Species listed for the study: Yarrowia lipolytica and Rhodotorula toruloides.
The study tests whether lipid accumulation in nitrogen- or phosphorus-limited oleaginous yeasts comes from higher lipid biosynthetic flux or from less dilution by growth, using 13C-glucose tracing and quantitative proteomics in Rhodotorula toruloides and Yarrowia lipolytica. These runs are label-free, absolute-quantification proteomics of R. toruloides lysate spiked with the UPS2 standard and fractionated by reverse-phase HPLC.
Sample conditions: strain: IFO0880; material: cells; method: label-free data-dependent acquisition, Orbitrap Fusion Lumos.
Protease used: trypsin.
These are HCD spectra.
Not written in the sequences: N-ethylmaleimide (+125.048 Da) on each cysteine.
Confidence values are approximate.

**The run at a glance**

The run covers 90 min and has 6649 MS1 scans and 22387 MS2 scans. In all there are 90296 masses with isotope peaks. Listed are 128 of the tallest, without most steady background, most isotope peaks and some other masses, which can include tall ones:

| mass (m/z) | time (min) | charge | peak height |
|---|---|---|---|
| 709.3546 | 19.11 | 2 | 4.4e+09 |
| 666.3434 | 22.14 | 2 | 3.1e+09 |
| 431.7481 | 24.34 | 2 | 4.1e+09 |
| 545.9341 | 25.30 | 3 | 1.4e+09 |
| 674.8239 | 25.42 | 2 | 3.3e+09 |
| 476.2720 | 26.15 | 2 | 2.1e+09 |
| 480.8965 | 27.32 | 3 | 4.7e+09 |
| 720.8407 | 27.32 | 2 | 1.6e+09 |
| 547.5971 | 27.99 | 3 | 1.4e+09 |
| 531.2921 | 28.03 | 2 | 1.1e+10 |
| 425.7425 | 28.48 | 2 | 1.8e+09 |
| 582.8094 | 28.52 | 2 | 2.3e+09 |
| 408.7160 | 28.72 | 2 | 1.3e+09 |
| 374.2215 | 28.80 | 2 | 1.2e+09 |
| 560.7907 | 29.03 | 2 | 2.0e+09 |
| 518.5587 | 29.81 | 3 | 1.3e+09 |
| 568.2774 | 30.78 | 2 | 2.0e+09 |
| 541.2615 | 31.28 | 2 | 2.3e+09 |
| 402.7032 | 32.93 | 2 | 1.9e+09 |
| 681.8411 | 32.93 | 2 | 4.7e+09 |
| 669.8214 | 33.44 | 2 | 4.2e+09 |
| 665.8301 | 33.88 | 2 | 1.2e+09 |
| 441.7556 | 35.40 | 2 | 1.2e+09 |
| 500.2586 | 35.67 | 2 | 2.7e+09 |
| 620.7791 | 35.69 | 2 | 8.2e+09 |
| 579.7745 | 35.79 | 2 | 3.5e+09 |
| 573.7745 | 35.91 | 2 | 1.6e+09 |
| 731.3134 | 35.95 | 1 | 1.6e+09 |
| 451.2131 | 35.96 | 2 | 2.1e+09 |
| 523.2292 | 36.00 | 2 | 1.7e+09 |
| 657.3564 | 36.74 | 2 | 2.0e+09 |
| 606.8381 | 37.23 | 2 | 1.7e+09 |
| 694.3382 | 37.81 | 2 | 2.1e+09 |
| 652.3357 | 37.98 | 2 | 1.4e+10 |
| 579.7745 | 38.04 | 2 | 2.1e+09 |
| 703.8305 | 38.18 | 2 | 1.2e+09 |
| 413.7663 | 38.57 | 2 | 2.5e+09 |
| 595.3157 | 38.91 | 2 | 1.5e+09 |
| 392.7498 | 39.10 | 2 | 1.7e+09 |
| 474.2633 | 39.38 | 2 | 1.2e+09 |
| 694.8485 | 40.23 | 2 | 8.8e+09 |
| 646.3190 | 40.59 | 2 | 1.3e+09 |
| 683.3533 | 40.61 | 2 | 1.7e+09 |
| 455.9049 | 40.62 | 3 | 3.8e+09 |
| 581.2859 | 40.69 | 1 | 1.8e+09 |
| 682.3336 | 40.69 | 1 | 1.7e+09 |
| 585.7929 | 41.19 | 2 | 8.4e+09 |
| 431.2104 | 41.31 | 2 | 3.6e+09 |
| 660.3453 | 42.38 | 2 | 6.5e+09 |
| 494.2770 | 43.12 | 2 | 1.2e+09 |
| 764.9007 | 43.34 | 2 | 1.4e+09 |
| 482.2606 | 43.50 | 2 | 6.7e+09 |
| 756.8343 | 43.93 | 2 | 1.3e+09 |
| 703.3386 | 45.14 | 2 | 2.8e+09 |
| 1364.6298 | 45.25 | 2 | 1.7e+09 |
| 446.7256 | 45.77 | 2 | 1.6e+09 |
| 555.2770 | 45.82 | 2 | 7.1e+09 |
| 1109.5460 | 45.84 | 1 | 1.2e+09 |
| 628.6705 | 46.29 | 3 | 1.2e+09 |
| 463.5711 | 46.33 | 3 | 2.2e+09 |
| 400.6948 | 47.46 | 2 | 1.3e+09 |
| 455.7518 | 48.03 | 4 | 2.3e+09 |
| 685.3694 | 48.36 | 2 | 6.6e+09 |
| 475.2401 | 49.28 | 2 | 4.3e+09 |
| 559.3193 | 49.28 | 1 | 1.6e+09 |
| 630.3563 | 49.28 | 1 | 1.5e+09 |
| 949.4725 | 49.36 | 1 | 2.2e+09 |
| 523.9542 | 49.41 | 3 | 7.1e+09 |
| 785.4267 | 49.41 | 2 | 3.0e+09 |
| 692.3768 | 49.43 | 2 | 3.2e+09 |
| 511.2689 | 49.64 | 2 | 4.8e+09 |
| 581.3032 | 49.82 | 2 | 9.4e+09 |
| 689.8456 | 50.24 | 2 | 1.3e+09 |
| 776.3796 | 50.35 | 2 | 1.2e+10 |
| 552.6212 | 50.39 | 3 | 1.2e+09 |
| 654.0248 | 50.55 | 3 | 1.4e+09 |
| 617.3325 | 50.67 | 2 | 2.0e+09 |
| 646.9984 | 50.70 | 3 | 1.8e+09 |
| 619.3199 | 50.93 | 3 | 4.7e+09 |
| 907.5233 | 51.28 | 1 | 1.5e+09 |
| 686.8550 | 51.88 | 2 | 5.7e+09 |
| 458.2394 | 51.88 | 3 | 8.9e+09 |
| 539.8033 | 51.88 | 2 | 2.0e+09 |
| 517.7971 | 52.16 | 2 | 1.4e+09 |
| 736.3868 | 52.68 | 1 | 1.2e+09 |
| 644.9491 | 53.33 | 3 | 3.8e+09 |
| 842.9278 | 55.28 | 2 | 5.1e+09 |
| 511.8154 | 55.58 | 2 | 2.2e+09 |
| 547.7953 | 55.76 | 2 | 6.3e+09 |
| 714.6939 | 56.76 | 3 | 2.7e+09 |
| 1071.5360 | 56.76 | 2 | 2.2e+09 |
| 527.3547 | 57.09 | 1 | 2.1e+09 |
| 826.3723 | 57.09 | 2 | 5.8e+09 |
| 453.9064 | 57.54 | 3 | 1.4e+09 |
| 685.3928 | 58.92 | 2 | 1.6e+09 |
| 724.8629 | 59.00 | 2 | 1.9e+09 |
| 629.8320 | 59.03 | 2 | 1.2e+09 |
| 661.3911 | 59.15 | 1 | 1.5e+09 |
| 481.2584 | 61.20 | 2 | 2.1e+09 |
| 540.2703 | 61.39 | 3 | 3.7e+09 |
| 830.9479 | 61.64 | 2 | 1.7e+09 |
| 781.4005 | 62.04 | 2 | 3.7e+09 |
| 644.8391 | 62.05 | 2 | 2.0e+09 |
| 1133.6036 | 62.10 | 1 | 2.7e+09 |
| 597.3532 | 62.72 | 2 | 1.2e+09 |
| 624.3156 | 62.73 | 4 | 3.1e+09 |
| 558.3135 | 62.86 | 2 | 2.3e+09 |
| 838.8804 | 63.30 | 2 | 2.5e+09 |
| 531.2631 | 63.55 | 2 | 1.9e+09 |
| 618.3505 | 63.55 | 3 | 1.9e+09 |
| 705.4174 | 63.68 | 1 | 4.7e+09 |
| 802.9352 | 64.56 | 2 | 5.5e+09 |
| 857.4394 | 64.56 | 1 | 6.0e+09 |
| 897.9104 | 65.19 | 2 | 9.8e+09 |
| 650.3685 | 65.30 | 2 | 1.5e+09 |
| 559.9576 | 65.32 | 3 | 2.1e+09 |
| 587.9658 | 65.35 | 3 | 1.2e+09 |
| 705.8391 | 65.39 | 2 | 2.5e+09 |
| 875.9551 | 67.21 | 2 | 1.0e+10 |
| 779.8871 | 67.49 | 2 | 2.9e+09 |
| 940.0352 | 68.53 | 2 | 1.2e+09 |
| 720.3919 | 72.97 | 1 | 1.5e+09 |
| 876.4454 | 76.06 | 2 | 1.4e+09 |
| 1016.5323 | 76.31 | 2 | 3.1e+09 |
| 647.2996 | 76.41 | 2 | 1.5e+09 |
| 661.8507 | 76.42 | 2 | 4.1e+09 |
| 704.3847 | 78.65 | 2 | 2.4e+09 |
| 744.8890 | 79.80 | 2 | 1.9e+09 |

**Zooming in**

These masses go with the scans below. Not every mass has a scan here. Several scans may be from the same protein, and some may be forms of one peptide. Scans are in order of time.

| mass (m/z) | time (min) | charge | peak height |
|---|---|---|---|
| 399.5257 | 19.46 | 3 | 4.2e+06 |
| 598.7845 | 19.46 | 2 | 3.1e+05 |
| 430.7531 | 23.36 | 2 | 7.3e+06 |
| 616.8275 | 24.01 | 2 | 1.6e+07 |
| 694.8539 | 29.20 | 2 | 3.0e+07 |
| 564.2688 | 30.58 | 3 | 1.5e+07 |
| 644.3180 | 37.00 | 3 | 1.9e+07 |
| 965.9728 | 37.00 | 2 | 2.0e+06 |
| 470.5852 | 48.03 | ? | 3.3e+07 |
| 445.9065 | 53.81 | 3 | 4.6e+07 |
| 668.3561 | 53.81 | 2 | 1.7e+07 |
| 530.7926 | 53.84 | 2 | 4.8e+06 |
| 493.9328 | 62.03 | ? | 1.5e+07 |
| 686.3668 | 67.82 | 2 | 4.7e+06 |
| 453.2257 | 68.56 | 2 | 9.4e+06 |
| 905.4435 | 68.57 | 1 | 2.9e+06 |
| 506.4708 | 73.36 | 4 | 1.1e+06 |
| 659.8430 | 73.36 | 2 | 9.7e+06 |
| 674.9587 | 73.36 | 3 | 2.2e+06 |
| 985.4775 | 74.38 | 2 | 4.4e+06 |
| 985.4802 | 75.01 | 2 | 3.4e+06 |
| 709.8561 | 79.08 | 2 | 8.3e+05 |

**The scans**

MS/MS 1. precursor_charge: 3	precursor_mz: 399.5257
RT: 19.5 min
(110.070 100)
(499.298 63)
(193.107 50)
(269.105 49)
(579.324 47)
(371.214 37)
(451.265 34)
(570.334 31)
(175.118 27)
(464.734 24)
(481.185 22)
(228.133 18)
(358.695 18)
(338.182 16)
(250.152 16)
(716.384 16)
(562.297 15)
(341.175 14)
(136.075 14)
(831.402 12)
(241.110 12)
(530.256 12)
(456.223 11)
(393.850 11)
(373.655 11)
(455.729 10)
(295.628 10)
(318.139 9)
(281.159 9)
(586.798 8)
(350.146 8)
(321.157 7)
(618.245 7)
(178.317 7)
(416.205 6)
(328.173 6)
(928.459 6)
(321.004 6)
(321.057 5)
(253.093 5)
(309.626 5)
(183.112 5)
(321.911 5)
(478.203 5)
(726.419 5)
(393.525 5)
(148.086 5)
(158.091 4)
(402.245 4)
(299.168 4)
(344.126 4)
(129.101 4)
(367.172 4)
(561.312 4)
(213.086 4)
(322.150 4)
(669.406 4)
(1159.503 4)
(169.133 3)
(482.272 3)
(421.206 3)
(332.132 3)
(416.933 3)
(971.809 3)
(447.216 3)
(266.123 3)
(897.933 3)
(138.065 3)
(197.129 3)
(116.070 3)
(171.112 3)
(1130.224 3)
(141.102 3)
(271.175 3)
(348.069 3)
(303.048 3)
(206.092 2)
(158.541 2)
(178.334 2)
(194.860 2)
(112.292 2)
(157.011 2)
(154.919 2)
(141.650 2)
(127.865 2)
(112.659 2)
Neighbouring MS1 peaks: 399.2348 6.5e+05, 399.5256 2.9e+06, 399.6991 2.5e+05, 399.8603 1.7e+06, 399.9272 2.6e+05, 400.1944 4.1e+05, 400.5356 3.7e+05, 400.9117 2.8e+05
First choice: HMPDHQIYR, secure
Protein: BY PROTMAP: gi|472586791|gb|EMS24310.1| RNA polymerase II transcription factor b subunit 1 [Rhodosporidium toruloides NP11] (FGENESH: predicted gene_3.475, A0A0K3CB93)
What each peak is: 110.070 (Imm-H), 136.075 (Imm-Y), 158.091 (y1-NH3), 175.118 (y1), 213.086 (int(PD)), 241.110 (a2), 253.093 (int(DH)), 266.123 (int(HQ)), 269.105 (b2), 309.626 (b5++), 321.157 (y2-NH3), 338.182 (y2), 344.126 (int(MPD)), 350.146 (int(PDH)), 358.695 (y5++), 373.655 (b6++), 393.525 (precursor-H2O+++), 393.850 (precursor-NH3+++), 416.205 (y6++), 451.265 (y3), 455.729 (y7-H2O++), 456.223 (y7-NH3++), 464.734 (y7++), 478.203 (int(PDHQ)), 481.185 (b4), 530.256 (y8++), 561.312 (y4-H2O), 562.297 (y4-NH3), 579.324 (y4), 618.245 (b5), 716.384 (y5), 831.402 (y6), 928.459 (y7)

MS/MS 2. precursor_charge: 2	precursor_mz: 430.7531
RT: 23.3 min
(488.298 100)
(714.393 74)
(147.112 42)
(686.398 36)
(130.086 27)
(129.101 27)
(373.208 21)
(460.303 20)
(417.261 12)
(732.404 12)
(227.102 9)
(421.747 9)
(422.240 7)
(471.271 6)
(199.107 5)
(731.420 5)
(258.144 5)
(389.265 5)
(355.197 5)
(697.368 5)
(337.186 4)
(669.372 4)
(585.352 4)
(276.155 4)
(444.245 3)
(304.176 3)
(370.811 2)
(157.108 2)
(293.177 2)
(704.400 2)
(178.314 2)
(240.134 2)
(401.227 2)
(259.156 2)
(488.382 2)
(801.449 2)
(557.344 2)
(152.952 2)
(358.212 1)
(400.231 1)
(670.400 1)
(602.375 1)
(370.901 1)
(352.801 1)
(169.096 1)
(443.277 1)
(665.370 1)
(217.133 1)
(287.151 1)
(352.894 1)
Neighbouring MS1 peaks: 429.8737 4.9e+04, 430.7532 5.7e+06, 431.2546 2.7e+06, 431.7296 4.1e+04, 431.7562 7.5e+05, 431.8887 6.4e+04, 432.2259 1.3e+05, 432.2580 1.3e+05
First choice: RFLAPEK, secure
Protein: Pterin-binding domain-containing protein (AAT19DRAFT_14377, A0A2T0ABI3)
What each peak is: 129.101 (y1-H2O), 130.086 (y1-NH3), 147.112 (y1), 169.096 (int(AP)), 199.107 (int(PE-CO)), 227.102 (int(PE)), 258.144 (y2-H2O), 276.155 (y2), 287.151 (b2-NH3), 293.177 (b5++), 304.176 (b2), 355.197 (y3-H2O), 373.208 (y3), 389.265 (a3), 400.231 (b3-NH3), 417.261 (b3), 421.747 (precursor-H2O++), 422.240 (precursor-NH3++), 444.245 (y4), 460.303 (a4), 471.271 (b4-NH3), 488.298 (b4), 585.352 (b5), 686.398 (a6), 697.368 (b6-NH3), 704.400 (y6), 714.393 (b6)

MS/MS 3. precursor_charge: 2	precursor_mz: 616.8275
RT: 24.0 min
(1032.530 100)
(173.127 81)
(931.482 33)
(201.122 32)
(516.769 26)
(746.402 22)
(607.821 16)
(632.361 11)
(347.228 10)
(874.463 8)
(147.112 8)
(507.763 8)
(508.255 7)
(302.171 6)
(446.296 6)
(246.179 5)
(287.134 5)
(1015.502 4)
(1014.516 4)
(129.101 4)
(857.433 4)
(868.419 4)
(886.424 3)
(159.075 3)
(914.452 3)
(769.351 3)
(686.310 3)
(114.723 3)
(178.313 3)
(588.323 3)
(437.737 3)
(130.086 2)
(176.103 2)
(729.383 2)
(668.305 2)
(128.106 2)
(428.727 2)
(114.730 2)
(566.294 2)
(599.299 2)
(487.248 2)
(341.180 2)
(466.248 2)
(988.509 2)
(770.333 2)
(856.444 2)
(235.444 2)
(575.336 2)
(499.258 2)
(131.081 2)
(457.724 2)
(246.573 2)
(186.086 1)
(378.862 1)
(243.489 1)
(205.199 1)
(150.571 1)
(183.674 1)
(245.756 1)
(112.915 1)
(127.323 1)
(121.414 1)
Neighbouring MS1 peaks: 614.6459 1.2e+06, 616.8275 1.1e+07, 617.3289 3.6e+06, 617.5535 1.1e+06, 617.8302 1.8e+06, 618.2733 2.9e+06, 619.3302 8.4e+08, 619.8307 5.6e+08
First choice: TVTGQNGEVTVK, secure
Protein: BY PROTMAP: gi|472586791|gb|EMS24310.1| RNA polymerase II transcription factor b subunit 1 [Rhodosporidium toruloides NP11] (FGENESH: predicted gene_3.475, A0A0K3CB93)
What each peak is: 129.101 (y1-H2O), 130.086 (y1-NH3), 131.081 (int(TG-CO)), 147.112 (y1), 159.075 (int(TG)), 173.127 (a2), 186.086 (int(GQ)), 201.122 (b2), 246.179 (y2), 287.134 (int(TGQ)), 302.171 (b3), 341.180 (b4-H2O), 347.228 (y3), 428.727 (y8-H2O++), 437.737 (y8++), 446.296 (y4), 457.724 (y9-NH3++), 466.248 (y9++), 487.248 (b5), 507.763 (y10-H2O++), 508.255 (y10-NH3++), 516.769 (y10++), 566.294 (y11++), 575.336 (y5), 607.821 (precursor-H2O++), 632.361 (y6), 729.383 (y7-NH3), 746.402 (y7), 769.351 (b8-H2O), 770.333 (b8-NH3), 856.444 (y8-H2O), 857.433 (y8-NH3), 868.419 (b9-H2O), 874.463 (y8), 886.424 (b9), 914.452 (y9-NH3), 931.482 (y9), 1014.516 (y10-H2O), 1015.502 (y10-NH3), 1032.530 (y10)

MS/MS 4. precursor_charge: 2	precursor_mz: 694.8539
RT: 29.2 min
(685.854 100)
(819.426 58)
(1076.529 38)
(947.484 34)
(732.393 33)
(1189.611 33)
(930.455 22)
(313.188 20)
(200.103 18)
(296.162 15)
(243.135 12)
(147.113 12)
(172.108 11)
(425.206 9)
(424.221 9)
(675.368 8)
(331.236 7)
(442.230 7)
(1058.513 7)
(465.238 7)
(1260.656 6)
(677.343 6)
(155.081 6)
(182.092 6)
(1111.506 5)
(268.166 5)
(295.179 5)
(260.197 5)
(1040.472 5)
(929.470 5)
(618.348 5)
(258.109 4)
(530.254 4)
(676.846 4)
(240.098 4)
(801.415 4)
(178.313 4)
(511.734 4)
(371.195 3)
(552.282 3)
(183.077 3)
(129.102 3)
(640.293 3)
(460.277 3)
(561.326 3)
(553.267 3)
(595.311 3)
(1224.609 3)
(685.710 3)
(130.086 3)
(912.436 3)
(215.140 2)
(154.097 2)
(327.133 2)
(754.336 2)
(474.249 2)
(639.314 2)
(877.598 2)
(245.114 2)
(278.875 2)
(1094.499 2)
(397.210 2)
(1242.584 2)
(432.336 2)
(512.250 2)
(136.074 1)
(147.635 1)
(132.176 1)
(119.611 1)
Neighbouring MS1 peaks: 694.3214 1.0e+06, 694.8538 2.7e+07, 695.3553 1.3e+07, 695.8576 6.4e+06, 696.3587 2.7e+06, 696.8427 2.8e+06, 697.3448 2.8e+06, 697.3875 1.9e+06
First choice: QALEQSGGGTEALK, secure
Protein: Dynactin subunit 3 (FGENESH: predicted gene_7.13, A0A0K3CGQ0)
What each peak is: 129.102 (y1-H2O), 130.086 (y1-NH3), 147.113 (y1), 172.108 (a2), 182.092 (b2-H2O), 183.077 (b2-NH3), 200.103 (b2), 215.140 (int(LE-CO)), 240.098 (int(EQ-H2O)), 243.135 (int(LE)), 258.109 (int(EQ)), 260.197 (y2), 295.179 (b3-H2O), 296.162 (b3-NH3), 313.188 (b3), 331.236 (y3), 371.195 (int(LEQ)), 424.221 (b4-H2O), 425.206 (b4-NH3), 442.230 (b4), 460.277 (y4), 465.238 (y10-H2O++), 474.249 (y10++), 530.254 (y11-NH3++), 552.282 (b5-H2O), 553.267 (b5-NH3), 561.326 (y5), 595.311 (y12++), 618.348 (y6), 639.314 (b6-H2O), 640.293 (b6-NH3), 675.368 (y7), 685.854 (precursor-H2O++), 732.393 (y8), 754.336 (b8-NH3), 801.415 (y9-H2O), 819.426 (y9), 929.470 (y10-H2O), 930.455 (y10-NH3), 947.484 (y10), 1040.472 (b11-H2O), 1058.513 (y11-H2O), 1076.529 (y11), 1111.506 (b12-H2O), 1189.611 (y12), 1224.609 (b13-H2O), 1242.584 (b13), 1260.656 (y13)

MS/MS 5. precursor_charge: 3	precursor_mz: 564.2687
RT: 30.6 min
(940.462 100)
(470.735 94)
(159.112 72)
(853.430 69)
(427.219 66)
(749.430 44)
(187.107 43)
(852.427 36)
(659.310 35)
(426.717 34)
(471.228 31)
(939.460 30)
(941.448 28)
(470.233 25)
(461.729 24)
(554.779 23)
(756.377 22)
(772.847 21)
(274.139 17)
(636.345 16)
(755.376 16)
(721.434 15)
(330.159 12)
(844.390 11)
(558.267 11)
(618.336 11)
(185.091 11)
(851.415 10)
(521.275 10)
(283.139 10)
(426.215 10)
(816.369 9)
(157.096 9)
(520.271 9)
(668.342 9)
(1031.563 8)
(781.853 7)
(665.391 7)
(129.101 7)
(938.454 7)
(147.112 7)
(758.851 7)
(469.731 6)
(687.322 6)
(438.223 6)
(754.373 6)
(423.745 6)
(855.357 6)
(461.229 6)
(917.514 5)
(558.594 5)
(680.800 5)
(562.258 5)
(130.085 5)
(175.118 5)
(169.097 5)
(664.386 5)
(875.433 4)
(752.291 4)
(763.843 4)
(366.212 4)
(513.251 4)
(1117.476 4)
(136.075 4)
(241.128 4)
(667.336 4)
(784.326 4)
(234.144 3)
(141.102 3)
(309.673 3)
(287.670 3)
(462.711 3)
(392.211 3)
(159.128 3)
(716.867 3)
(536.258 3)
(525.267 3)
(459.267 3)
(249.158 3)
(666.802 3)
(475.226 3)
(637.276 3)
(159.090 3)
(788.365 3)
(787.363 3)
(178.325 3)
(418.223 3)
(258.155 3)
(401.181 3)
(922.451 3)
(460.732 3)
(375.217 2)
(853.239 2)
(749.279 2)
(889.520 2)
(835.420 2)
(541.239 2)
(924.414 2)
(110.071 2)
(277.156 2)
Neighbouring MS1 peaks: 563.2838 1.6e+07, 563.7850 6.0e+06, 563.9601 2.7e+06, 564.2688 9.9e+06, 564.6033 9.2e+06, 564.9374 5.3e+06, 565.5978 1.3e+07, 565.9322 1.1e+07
First choice: RWEASGEWDRSPSK, uncertain
Protein: Dipeptidyl-peptidase V (AAT19DRAFT_8736, A0A2T0AI30), if the peptide is right
What each peak is: 129.101 (y1-H2O), 130.085 (y1-NH3), 147.112 (y1), 157.096 (y3-H2O++), 159.090 (Imm-W), 234.144 (y2), 287.670 (y5++), 418.223 (y4), 438.223 (y7++), 525.267 (b4-H2O), 558.267 (precursor-H2O+++), 558.594 (precursor-NH3+++), 637.276 (b10++), 680.800 (b11++), 687.322 (b6), 758.851 (y13-H2O++), 763.843 (b13-H2O++), 772.847 (b13++), 788.365 (a7), 816.369 (b7), 875.433 (y7), 1117.476 (b9)
Probably co-isolated: TRPPPSLPANPSQGDR [z=3] - 175.118 (y1), 258.155 (b2), 475.226 (y4), 562.258 (y5), 636.345 (b6), 659.310 (y6), 749.430 (b7), 844.390 (y8), 917.514 (b9), 941.448 (y9), 1031.563 (b10)

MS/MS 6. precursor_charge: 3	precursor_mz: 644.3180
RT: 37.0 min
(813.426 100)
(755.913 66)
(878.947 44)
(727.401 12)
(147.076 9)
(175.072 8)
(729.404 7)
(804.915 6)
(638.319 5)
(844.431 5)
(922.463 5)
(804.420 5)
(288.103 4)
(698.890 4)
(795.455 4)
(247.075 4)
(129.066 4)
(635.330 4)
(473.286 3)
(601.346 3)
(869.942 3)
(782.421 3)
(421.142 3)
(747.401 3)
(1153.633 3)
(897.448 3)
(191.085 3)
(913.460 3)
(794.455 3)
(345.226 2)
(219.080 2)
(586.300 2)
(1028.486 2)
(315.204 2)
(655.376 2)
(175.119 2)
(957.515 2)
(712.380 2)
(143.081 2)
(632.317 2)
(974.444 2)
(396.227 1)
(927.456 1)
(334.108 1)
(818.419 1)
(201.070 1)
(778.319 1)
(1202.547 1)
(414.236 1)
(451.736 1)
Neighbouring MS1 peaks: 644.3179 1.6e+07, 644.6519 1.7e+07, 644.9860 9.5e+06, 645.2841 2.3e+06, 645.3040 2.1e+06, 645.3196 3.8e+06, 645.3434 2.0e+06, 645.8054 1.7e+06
First choice: SSMDGGSRPVLDQQQGLR, secure
Protein: Uncharacterized protein (FGENESH: predicted gene_1.444, A0A0K3C6W4)
What each peak is: 147.076 (a2), 175.072 (b2), 175.119 (y1), 191.085 (int(SM-CO)), 201.070 (int(SM-H2O)), 219.080 (int(SM)), 247.075 (int(MD)), 288.103 (b3-H2O), 334.108 (int(SMD)), 345.226 (y3), 421.142 (b4), 473.286 (y4), 586.300 (y16+++), 601.346 (y5), 638.319 (precursor-H2O+++), 655.376 (y11++), 698.890 (y12++), 712.380 (y6-NH3), 727.401 (y13++), 729.404 (y6), 747.401 (y14-NH3++), 755.913 (y14++), 778.319 (b8), 804.420 (y15-H2O++), 804.915 (y15-NH3++), 813.426 (y15++), 844.431 (y7), 869.942 (y16-H2O++), 878.947 (y16++), 913.460 (y17-H2O++), 922.463 (y17++), 957.515 (y8), 974.444 (b10), 1153.633 (y10), 1202.547 (b12)

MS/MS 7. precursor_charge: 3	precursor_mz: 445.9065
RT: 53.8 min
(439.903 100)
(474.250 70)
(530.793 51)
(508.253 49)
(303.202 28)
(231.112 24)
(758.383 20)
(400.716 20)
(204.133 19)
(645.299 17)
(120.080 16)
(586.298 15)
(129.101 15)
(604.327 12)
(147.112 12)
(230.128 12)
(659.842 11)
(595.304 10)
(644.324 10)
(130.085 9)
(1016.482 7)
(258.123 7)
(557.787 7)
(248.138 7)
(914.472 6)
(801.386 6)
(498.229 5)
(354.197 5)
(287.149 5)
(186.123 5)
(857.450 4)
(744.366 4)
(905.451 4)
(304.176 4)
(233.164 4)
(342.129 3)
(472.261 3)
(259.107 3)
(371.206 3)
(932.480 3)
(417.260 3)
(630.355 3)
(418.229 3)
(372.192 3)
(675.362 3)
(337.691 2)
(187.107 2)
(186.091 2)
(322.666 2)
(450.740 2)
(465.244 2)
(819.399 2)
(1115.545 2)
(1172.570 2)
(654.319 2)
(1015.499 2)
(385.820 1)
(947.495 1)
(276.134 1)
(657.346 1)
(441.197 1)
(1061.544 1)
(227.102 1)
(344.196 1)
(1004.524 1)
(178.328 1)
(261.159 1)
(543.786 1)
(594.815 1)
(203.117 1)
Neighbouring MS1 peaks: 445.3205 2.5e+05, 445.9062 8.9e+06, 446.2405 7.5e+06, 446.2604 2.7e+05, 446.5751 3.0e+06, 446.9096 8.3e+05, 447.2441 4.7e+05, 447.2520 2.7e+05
First choice: QFLFRPEDVGK, secure
Protein: NEDD8-activating enzyme E1 catalytic subunit (RHTO0S_03e08592g, A0A061AMI0)
What each peak is: 120.080 (Imm-F), 129.101 (y1-H2O), 130.085 (y1-NH3), 147.112 (y1), 186.123 (y2-H2O), 187.107 (y2-NH3), 204.133 (y2), 227.102 (int(PE)), 233.164 (int(FL-CO)), 248.138 (a2), 258.123 (b2-H2O), 259.107 (b2-NH3), 261.159 (int(FL)), 276.134 (b2), 303.202 (y3), 304.176 (int(FR)), 322.666 (y6++), 337.691 (b5-H2O++), 342.129 (int(PED)), 354.197 (y9+++), 371.206 (b3-H2O), 372.192 (b3-NH3), 400.716 (y7++), 417.260 (int(LFR)), 418.229 (y4), 439.903 (precursor-H2O+++), 441.197 (int(PEDV)), 450.740 (b7-H2O++), 465.244 (y8-H2O++), 474.250 (y8++), 498.229 (int(RPED)), 508.253 (b8-H2O++), 530.793 (y9++), 557.787 (b9-H2O++), 586.298 (b10-H2O++), 595.304 (b10++), 604.327 (y10++), 644.324 (y6), 675.362 (b5-NH3), 947.495 (y8), 1015.499 (b8-H2O), 1016.482 (b8-NH3), 1115.545 (b9-NH3), 1172.570 (b10-NH3)

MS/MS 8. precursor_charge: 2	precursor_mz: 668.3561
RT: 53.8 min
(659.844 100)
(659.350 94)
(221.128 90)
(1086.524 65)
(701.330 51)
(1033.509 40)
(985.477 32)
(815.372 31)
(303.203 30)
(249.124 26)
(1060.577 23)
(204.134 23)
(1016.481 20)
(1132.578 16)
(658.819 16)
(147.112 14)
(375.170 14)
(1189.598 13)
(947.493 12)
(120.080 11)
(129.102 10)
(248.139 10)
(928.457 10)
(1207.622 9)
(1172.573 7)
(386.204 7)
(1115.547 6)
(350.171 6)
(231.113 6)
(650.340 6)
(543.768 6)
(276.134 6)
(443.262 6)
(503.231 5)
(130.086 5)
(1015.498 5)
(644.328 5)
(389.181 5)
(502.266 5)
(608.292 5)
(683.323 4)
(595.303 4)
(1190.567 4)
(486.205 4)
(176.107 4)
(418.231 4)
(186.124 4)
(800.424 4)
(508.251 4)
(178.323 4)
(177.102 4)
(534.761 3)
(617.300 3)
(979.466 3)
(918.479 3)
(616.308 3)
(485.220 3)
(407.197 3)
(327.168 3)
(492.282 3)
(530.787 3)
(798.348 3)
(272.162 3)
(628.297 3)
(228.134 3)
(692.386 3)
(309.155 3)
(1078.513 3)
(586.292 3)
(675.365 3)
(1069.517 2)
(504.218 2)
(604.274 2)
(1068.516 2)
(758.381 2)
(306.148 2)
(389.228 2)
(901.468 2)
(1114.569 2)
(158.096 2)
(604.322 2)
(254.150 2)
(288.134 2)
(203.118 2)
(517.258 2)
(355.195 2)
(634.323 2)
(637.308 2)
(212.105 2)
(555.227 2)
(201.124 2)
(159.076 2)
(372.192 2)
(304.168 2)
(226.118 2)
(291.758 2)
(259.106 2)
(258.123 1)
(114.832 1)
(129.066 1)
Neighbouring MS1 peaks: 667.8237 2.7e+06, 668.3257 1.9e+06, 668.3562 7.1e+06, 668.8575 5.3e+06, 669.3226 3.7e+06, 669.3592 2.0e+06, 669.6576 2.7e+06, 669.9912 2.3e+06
Same neutral mass as scan 7, in a different charge state and at about the same time. The peaks in common include scan 7's y1, y2, y3, y4, y6, y8, y9++ and y10++.
First choice: QFLFRPEDVGK, secure
Protein: NEDD8-activating enzyme E1 catalytic subunit (RHTO0S_03e08592g, A0A061AMI0)
What each peak is: 120.080 (Imm-F), 129.102 (y1-H2O), 130.086 (y1-NH3), 147.112 (y1), 186.124 (y2-H2O), 204.134 (y2), 248.139 (a2), 258.123 (b2-H2O), 259.106 (b2-NH3), 276.134 (b2), 303.203 (y3), 372.192 (b3-NH3), 418.231 (y4), 508.251 (b8-H2O++), 517.258 (b8++), 530.787 (y9++), 586.292 (b10-H2O++), 595.303 (b10++), 604.322 (y10++), 644.328 (y6), 659.350 (precursor-H2O++), 659.844 (precursor-NH3++), 675.365 (b5-NH3), 692.386 (b5), 800.424 (y7), 918.479 (b7), 947.493 (y8), 1015.498 (b8-H2O), 1016.481 (b8-NH3), 1033.509 (b8), 1060.577 (y9), 1114.569 (b9-H2O), 1115.547 (b9-NH3), 1132.578 (b9), 1172.573 (b10-NH3), 1189.598 (b10)

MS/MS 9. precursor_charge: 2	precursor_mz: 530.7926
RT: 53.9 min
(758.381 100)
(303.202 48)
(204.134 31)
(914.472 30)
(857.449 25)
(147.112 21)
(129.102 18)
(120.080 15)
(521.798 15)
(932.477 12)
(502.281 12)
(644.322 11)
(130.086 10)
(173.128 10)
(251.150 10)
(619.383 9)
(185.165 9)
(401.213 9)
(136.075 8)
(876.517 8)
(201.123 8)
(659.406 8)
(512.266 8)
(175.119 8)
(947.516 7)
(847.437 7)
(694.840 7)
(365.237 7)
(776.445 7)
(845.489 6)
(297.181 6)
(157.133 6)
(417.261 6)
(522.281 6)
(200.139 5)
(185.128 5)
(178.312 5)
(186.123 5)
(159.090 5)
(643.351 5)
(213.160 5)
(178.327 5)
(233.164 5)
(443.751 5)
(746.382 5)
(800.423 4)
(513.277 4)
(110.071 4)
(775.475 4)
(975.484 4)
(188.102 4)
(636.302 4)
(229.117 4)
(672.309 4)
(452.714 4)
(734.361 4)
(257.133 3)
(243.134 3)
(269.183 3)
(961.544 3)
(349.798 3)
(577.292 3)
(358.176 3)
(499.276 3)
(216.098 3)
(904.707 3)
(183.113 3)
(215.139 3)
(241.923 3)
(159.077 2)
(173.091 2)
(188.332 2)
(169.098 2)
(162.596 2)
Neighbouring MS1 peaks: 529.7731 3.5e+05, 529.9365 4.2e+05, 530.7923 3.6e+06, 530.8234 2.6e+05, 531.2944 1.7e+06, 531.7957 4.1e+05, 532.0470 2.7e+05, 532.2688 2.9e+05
Relative to scan 8, this peptide measures about 275.13 Da lighter. The two peak together, so the shorter may have broken off the longer in the ion source. Shared peaks include that scan's y1, y2, y3, y6 and y7. Moved by the same mass: scan 8's b5 to 417.261 (b3 here), b7 to 643.351 (b5 here), b8 to 758.381 (b6 here), b9 to 857.449 (b7 here), b10 to 914.472 (b8 here).
First choice: LFRPEDVGK, secure
Protein: NEDD8-activating enzyme E1 catalytic subunit (RHTO0S_03e08592g, A0A061AMI0)
What each peak is: 120.080 (Imm-F), 129.102 (y1-H2O), 130.086 (y1-NH3), 147.112 (y1), 186.123 (y2-H2O), 204.134 (y2), 233.164 (a2), 303.202 (y3), 417.261 (b3), 522.281 (precursor-NH3++), 643.351 (b5), 644.322 (y6), 758.381 (b6), 800.423 (y7), 857.449 (b7), 914.472 (b8)

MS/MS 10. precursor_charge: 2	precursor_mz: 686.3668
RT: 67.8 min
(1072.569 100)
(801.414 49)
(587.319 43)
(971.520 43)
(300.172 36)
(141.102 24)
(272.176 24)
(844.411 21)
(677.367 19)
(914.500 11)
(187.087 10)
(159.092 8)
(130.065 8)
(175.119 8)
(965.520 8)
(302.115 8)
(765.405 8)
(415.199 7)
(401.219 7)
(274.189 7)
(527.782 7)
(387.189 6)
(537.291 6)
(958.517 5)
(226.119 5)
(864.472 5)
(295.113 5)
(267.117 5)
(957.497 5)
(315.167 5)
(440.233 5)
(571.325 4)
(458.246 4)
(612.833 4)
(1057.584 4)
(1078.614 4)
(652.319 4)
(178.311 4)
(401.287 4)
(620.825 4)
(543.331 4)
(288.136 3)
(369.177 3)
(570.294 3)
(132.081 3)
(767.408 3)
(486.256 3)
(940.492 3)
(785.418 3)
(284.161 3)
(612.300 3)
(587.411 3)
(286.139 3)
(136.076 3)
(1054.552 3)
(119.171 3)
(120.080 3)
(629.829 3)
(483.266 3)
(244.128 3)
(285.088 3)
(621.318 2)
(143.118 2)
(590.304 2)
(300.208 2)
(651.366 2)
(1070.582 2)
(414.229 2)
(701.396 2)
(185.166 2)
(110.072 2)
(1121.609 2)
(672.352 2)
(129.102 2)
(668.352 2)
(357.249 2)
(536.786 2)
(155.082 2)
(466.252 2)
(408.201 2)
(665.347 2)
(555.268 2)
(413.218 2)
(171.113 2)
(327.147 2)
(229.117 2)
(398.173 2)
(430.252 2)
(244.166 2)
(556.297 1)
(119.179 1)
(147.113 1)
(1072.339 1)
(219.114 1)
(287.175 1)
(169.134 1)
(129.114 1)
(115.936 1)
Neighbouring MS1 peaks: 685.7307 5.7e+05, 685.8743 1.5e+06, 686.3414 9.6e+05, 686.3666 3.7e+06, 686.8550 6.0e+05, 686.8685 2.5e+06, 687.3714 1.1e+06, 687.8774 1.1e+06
First choice: LWTGIDVPSEVR, secure
Protein: BY PROTMAP: gi|472587028|gb|EMS24527.1| 3-dehydroquinate synthase [Rhodosporidium toruloides NP11] gi|647394787|emb|CDR36021.1| RHTO0S01e12442g1_1 [Rhodosporidium toruloides] (FGENESH: predicted gene_2.351, A0A0K3CDT6)
What each peak is: 129.114 (Imm-R), 143.118 (int(GI-CO)), 159.092 (Imm-W), 171.113 (int(GI)), 175.119 (y1), 229.117 (int(ID)), 272.176 (a2), 274.189 (y2), 284.161 (int(VPS)), 286.139 (int(GID)), 288.136 (int(WT)), 300.172 (b2), 387.189 (int(TGID)), 401.219 (b3), 440.233 (b4-H2O), 458.246 (b4), 486.256 (y9++), 527.782 (y10-H2O++), 536.786 (y10++), 543.331 (a5), 570.294 (y5-NH3), 571.325 (b5), 587.319 (y5), 620.825 (y11-H2O++), 621.318 (y11-NH3++), 629.829 (y11++), 668.352 (b6-H2O), 677.367 (precursor-H2O++), 767.408 (b7-H2O), 785.418 (b7), 801.414 (y7), 864.472 (b8-H2O), 914.500 (y8), 971.520 (y9), 1054.552 (y10-H2O), 1072.569 (y10)
Probably co-isolated: WDLLPEGEEGVK [z=2] - 147.113 (y1), 302.115 (b2), 415.199 (b3), 844.411 (y8), 957.497 (y9), 1070.582 (y10)

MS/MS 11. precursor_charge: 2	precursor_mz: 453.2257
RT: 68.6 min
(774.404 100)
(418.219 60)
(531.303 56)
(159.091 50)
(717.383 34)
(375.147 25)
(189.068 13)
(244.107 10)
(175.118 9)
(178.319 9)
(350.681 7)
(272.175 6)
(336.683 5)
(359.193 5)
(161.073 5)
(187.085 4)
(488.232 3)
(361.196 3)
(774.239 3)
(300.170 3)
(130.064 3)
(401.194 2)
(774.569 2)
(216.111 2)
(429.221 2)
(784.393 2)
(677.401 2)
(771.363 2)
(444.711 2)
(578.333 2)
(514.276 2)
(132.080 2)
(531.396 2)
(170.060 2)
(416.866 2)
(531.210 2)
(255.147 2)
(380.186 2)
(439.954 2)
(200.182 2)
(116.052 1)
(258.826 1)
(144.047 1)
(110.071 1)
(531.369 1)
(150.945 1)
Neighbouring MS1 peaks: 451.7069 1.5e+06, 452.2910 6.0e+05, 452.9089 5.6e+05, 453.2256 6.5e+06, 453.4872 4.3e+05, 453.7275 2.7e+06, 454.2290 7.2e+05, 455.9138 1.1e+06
First choice: MGWLGWR, secure
Protein: Pterin-binding domain-containing protein (AAT19DRAFT_14377, A0A2T0ABI3)
What each peak is: 159.091 (Imm-W), 161.073 (a2), 175.118 (y1), 189.068 (b2), 216.111 (int(GW-CO)), 244.107 (int(GW)), 272.175 (int(WL-CO)), 300.170 (int(WL)), 350.681 (y5-NH3++), 359.193 (y5++), 361.196 (y2), 375.147 (b3), 401.194 (y3-NH3), 418.219 (y3), 444.711 (precursor-NH3++), 488.232 (b4), 514.276 (y4-NH3), 531.303 (y4), 717.383 (y5), 774.404 (y6)

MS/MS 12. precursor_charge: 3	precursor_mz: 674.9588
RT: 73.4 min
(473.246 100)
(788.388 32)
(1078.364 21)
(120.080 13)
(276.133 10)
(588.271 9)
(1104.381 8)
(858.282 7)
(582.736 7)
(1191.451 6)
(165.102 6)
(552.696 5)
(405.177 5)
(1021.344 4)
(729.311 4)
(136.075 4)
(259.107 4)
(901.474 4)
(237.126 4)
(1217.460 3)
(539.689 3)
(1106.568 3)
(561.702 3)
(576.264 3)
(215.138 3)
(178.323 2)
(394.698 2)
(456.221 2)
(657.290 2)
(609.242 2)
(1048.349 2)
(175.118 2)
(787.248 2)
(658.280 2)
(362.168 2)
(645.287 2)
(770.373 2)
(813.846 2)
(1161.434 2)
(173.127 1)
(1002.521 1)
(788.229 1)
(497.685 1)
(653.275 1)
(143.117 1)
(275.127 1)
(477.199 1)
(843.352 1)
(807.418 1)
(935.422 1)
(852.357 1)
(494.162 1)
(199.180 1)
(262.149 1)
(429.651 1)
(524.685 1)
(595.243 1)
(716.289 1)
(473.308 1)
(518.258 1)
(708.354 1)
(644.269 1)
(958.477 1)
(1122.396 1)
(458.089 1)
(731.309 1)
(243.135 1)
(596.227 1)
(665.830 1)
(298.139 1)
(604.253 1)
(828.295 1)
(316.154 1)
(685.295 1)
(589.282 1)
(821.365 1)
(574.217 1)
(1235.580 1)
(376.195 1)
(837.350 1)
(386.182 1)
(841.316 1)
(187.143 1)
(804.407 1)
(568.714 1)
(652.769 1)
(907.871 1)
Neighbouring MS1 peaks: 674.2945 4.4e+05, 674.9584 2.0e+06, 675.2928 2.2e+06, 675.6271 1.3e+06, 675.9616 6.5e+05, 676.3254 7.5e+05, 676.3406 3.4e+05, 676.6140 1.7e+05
First choice: FQEISEAYTILSDPNSR and an iron(III) ion in place of three protons (+52.911 Da), position not fixed by the fragments, probable
Protein: alanine--glyoxylate transaminase (Rt10032_c06g2900, A0A511KES7)
What each peak is: 120.080 (Imm-F), 136.075 (Imm-Y), 175.118 (y1), 187.143 (int(TI-CO)), 215.138 (int(TI)), 237.126 (y4++), 243.135 (int(EI)), 259.107 (b2-NH3), 262.149 (y2), 276.133 (b2), 376.195 (y3), 386.182 (y7-NH3++), 394.698 (y7++), 405.177 (b3), 456.221 (y4-NH3), 473.246 (y4), 518.258 (b4), 588.271 (y5), 657.290 (y6-H2O), 658.280 (y6-NH3), 770.373 (y7-H2O), 787.248 (b6), 788.388 (y7), 858.282 (b7), 901.474 (y8), 1002.521 (y9), 1021.344 (b8), 1104.381 (b9-H2O), 1122.396 (b9), 1217.460 (b10-H2O)

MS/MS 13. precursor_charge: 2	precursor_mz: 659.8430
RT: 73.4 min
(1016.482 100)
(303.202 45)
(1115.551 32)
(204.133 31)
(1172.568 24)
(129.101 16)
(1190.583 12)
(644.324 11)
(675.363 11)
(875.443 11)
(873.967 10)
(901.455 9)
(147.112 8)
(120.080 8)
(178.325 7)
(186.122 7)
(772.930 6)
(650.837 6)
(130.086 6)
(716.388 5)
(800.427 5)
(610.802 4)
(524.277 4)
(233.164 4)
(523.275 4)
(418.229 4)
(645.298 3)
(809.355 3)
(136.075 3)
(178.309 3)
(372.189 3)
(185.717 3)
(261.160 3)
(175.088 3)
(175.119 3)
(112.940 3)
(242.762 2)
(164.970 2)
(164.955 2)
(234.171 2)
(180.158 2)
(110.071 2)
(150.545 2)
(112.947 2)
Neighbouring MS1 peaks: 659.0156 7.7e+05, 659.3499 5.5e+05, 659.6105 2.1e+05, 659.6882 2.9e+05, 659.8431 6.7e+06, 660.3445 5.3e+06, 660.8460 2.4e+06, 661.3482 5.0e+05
Compared with scan 8, the neutral mass is about 17.03 Da lighter. The peaks in common include that scan's y1, y2, y3, y4, y6 and y7. Shifted by that mass: that scan's b5 to 675.363, b7 to 901.455, b8 to 1016.482, b9 to 1115.551, b10 to 1172.568.
First choice: [Gln->pyro-Glu]-QFLFRPEDVGK, secure
Protein: NEDD8-activating enzyme E1 catalytic subunit (RHTO0S_03e08592g, A0A061AMI0)
What each peak is: 120.080 (Imm-F), 129.101 (y1-H2O), 130.086 (y1-NH3), 147.112 (y1), 186.122 (y2-H2O), 204.133 (y2), 233.164 (int(FL-CO)), 261.160 (int(FL)), 303.202 (y3), 372.189 (b3), 418.229 (y4), 644.324 (y6), 650.837 (precursor-H2O++), 675.363 (b5), 800.427 (y7), 901.455 (b7), 1016.482 (b8), 1115.551 (b9), 1172.568 (b10)

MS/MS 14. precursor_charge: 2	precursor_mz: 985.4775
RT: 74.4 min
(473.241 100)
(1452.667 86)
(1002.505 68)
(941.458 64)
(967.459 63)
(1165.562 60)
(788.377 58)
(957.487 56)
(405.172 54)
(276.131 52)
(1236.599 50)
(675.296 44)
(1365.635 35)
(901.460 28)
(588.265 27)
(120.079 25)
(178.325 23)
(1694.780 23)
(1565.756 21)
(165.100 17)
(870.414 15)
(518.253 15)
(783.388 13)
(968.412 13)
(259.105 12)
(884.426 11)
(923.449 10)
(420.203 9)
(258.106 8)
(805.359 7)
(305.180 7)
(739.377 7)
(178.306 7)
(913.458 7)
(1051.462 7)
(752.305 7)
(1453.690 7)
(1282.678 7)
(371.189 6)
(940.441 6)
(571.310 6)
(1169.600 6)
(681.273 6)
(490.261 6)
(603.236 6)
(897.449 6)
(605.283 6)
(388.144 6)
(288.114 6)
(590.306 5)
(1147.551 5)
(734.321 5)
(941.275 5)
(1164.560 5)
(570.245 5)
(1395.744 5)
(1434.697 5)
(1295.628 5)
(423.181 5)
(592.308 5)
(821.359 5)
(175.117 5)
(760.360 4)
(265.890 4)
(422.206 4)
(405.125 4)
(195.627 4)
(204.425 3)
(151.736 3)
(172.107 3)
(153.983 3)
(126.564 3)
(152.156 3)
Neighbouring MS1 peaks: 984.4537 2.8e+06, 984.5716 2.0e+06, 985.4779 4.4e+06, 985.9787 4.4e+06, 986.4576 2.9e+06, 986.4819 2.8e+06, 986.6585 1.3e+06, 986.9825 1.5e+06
Relative to scan 12, the neutral mass is about 52.91 Da lighter. The peaks in common include scan 12's b3, b4, y1, y4, y5, y7, y8 and y9. Moved by the same mass: scan 12's b6 to 734.321, b7 to 805.359, b8 to 968.412.
First choice: FQEISEAYTILSDPNSR, secure
Protein: alanine--glyoxylate transaminase (Rt10032_c06g2900, A0A511KES7)
What each peak is: 120.079 (Imm-F), 175.117 (y1), 258.106 (int(QE)), 259.105 (b2-NH3), 276.131 (b2), 288.114 (int(SEA)), 371.189 (int(QEI)), 388.144 (b3-NH3), 405.172 (b3), 473.241 (y4), 490.261 (a4), 518.253 (b4), 588.265 (y5), 605.283 (b5), 675.296 (y6), 734.321 (b6), 783.388 (y14++), 788.377 (y7), 805.359 (b7), 884.426 (y8-NH3), 901.460 (y8), 968.412 (b8), 1002.505 (y9), 1051.462 (b9-H2O), 1147.551 (y10-H2O), 1165.562 (y10), 1236.599 (y11), 1295.628 (b11), 1365.635 (b12-NH3), 1452.667 (y13), 1565.756 (y14), 1694.780 (y15)

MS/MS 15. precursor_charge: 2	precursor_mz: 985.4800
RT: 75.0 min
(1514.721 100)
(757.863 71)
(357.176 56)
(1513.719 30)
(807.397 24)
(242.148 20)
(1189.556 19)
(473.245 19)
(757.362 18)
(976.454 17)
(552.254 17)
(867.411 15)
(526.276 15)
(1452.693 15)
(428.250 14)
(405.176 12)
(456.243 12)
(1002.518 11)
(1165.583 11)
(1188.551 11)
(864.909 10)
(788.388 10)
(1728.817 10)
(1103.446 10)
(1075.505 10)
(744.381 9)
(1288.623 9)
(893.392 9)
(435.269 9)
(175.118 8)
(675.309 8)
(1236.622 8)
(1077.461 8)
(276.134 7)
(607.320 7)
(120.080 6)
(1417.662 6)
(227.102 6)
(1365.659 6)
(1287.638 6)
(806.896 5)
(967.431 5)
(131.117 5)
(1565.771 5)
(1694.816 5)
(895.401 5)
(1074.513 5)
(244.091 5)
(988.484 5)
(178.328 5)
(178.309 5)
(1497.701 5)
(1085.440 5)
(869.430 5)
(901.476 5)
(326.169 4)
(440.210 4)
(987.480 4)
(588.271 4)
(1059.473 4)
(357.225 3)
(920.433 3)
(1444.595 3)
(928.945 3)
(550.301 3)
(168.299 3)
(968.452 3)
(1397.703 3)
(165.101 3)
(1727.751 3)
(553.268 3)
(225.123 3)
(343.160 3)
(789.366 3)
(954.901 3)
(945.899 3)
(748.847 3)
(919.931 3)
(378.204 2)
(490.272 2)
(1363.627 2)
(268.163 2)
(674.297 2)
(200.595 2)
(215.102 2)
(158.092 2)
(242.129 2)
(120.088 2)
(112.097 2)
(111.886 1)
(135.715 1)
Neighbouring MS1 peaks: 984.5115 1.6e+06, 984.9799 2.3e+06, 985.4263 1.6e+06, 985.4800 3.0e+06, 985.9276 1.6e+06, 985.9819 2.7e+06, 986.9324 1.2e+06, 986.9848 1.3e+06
Same precursor as scan 14. Shared peaks include scan 14's y7, y8, y9, y10, y11, y13, y14 and y15.
First choice: FQEISEAYTILSDPNSR, secure
Protein: alanine--glyoxylate transaminase (Rt10032_c06g2900, A0A511KES7)
What each peak is: 120.080 (Imm-F), 158.092 (y1-NH3), 175.118 (y1), 276.134 (b2), 405.176 (b3), 473.245 (y4), 588.271 (y5), 675.309 (y6), 788.388 (y7), 901.476 (y8), 1002.518 (y9), 1165.583 (y10), 1236.622 (y11), 1365.659 (y12), 1452.693 (y13), 1497.701 (b13), 1565.771 (y14), 1694.816 (y15)

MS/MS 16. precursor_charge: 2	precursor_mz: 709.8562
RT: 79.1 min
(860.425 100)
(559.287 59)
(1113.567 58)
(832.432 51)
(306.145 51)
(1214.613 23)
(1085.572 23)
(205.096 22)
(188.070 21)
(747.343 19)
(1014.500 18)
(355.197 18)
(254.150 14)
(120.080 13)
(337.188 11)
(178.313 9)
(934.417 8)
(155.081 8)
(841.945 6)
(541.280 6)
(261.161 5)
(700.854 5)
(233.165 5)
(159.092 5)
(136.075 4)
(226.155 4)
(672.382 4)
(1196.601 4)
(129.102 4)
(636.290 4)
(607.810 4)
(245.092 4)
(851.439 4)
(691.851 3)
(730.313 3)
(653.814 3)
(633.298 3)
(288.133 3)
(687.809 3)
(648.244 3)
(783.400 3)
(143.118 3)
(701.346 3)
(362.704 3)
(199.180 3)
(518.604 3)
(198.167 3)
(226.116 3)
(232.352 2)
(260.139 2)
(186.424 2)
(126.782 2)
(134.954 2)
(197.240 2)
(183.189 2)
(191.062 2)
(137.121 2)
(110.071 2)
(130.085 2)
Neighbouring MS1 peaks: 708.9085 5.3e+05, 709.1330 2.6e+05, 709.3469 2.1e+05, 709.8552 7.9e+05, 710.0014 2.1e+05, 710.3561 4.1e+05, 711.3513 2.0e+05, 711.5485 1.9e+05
First choice: RAEEFNIPGVTW, secure
Protein: NEDD8-activating enzyme E1 catalytic subunit (RHTO0S_03e08592g, A0A061AMI0)
What each peak is: 120.080 (Imm-F), 155.081 (int(PG)), 159.092 (Imm-W), 205.096 (y1), 254.150 (int(PGV)), 288.133 (y2-H2O), 306.145 (y2), 355.197 (int(PGVT)), 541.280 (y5-H2O), 559.287 (y5), 607.810 (b11++), 633.298 (b5), 700.854 (precursor-H2O++), 701.346 (precursor-NH3++), 730.313 (b6-NH3), 747.343 (b6), 832.432 (a7), 860.425 (b7), 1014.500 (b9), 1085.572 (a10), 1113.567 (b10), 1196.601 (b11-H2O), 1214.613 (b11)

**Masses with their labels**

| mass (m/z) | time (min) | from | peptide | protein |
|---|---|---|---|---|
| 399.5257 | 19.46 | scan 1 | HMPDHQIYR | BY PROTMAP: gi|472586791|gb|EMS24310.1| RNA polymerase II transcription factor b subunit 1 [Rhodosporidium toruloides NP11] (A0A0K3CB93) |
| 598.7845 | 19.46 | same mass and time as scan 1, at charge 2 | HMPDHQIYR | BY PROTMAP: gi|472586791|gb|EMS24310.1| RNA polymerase II transcription factor b subunit 1 [Rhodosporidium toruloides NP11] (A0A0K3CB93) |
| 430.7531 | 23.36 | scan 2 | RFLAPEK | Pterin-binding domain-containing protein (A0A2T0ABI3) |
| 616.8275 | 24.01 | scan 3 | TVTGQNGEVTVK | BY PROTMAP: gi|472586791|gb|EMS24310.1| RNA polymerase II transcription factor b subunit 1 [Rhodosporidium toruloides NP11] (A0A0K3CB93) |
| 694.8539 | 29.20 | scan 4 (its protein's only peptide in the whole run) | QALEQSGGGTEALK | Dynactin subunit 3 (A0A0K3CGQ0) (rests on one peptide) |
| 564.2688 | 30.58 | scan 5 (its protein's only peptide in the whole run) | RWEASGEWDRSPSK (uncertain) | Dipeptidyl-peptidase V (A0A2T0AI30), if the peptide is right (rests on one peptide) |
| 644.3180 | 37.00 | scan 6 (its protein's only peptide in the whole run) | SSMDGGSRPVLDQQQGLR | Uncharacterized protein (A0A0K3C6W4) (rests on one peptide) |
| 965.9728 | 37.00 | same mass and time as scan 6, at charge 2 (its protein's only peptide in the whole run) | SSMDGGSRPVLDQQQGLR | Uncharacterized protein (A0A0K3C6W4) (rests on one peptide) |
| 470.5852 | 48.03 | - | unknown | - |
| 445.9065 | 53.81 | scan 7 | QFLFRPEDVGK | NEDD8-activating enzyme E1 catalytic subunit (A0A061AMI0) |
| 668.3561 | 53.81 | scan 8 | QFLFRPEDVGK | NEDD8-activating enzyme E1 catalytic subunit (A0A061AMI0) |
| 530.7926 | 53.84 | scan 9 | LFRPEDVGK | NEDD8-activating enzyme E1 catalytic subunit (A0A061AMI0) |
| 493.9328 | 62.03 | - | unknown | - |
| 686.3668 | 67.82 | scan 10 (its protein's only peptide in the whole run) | LWTGIDVPSEVR | BY PROTMAP: gi|472587028|gb|EMS24527.1| 3-dehydroquinate synthase [Rhodosporidium toruloides NP11] gi|647394787|emb|CDR36021.1| RHTO0S01e12442g1_1 [Rhodosporidium toruloides] (A0A0K3CDT6) (rests on one peptide) |
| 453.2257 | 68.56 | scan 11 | MGWLGWR | Pterin-binding domain-containing protein (A0A2T0ABI3) |
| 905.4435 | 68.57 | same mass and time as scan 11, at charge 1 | MGWLGWR | Pterin-binding domain-containing protein (A0A2T0ABI3) |
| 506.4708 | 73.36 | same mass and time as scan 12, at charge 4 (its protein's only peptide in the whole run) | FQEISEAYTILSDPNSR and an iron(III) ion in place of three protons (+52.911 Da), position not fixed by the fragments | alanine--glyoxylate transaminase (A0A511KES7) (rests on one peptide) |
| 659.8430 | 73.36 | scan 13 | [Gln->pyro-Glu]-QFLFRPEDVGK | NEDD8-activating enzyme E1 catalytic subunit (A0A061AMI0) |
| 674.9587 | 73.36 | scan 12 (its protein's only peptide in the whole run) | FQEISEAYTILSDPNSR plus an iron(III) ion in place of three protons (+52.911 Da), site not determined | alanine--glyoxylate transaminase (A0A511KES7) (rests on one peptide) |
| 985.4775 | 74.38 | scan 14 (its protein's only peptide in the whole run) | FQEISEAYTILSDPNSR | alanine--glyoxylate transaminase (A0A511KES7) (rests on one peptide) |
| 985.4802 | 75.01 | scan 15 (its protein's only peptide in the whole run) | FQEISEAYTILSDPNSR | alanine--glyoxylate transaminase (A0A511KES7) (rests on one peptide) |
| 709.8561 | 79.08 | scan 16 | RAEEFNIPGVTW | NEDD8-activating enzyme E1 catalytic subunit (A0A061AMI0) |

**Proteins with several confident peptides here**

- Scans 1 and 3: 2 peptides of BY PROTMAP: gi|472586791|gb|EMS24310.1| RNA polymerase II transcription factor b subunit 1 [Rhodosporidium toruloides NP11] (FGENESH: predicted gene_3.475, A0A0K3CB93). These scans cover residues 236-247 and 325-333 of its 633 residues.
- Scans 2 and 11: 2 peptides of Pterin-binding domain-containing protein (AAT19DRAFT_14377, A0A2T0ABI3). These scans cover residues 210-216 and 750-756 of its 808 residues.
- Scans 7, 8, 9, 13 and 16: 3 peptides of NEDD8-activating enzyme E1 catalytic subunit (RHTO0S_03e08592g, A0A061AMI0). These scans cover residues 81-91 and 250-261 of its 421 residues.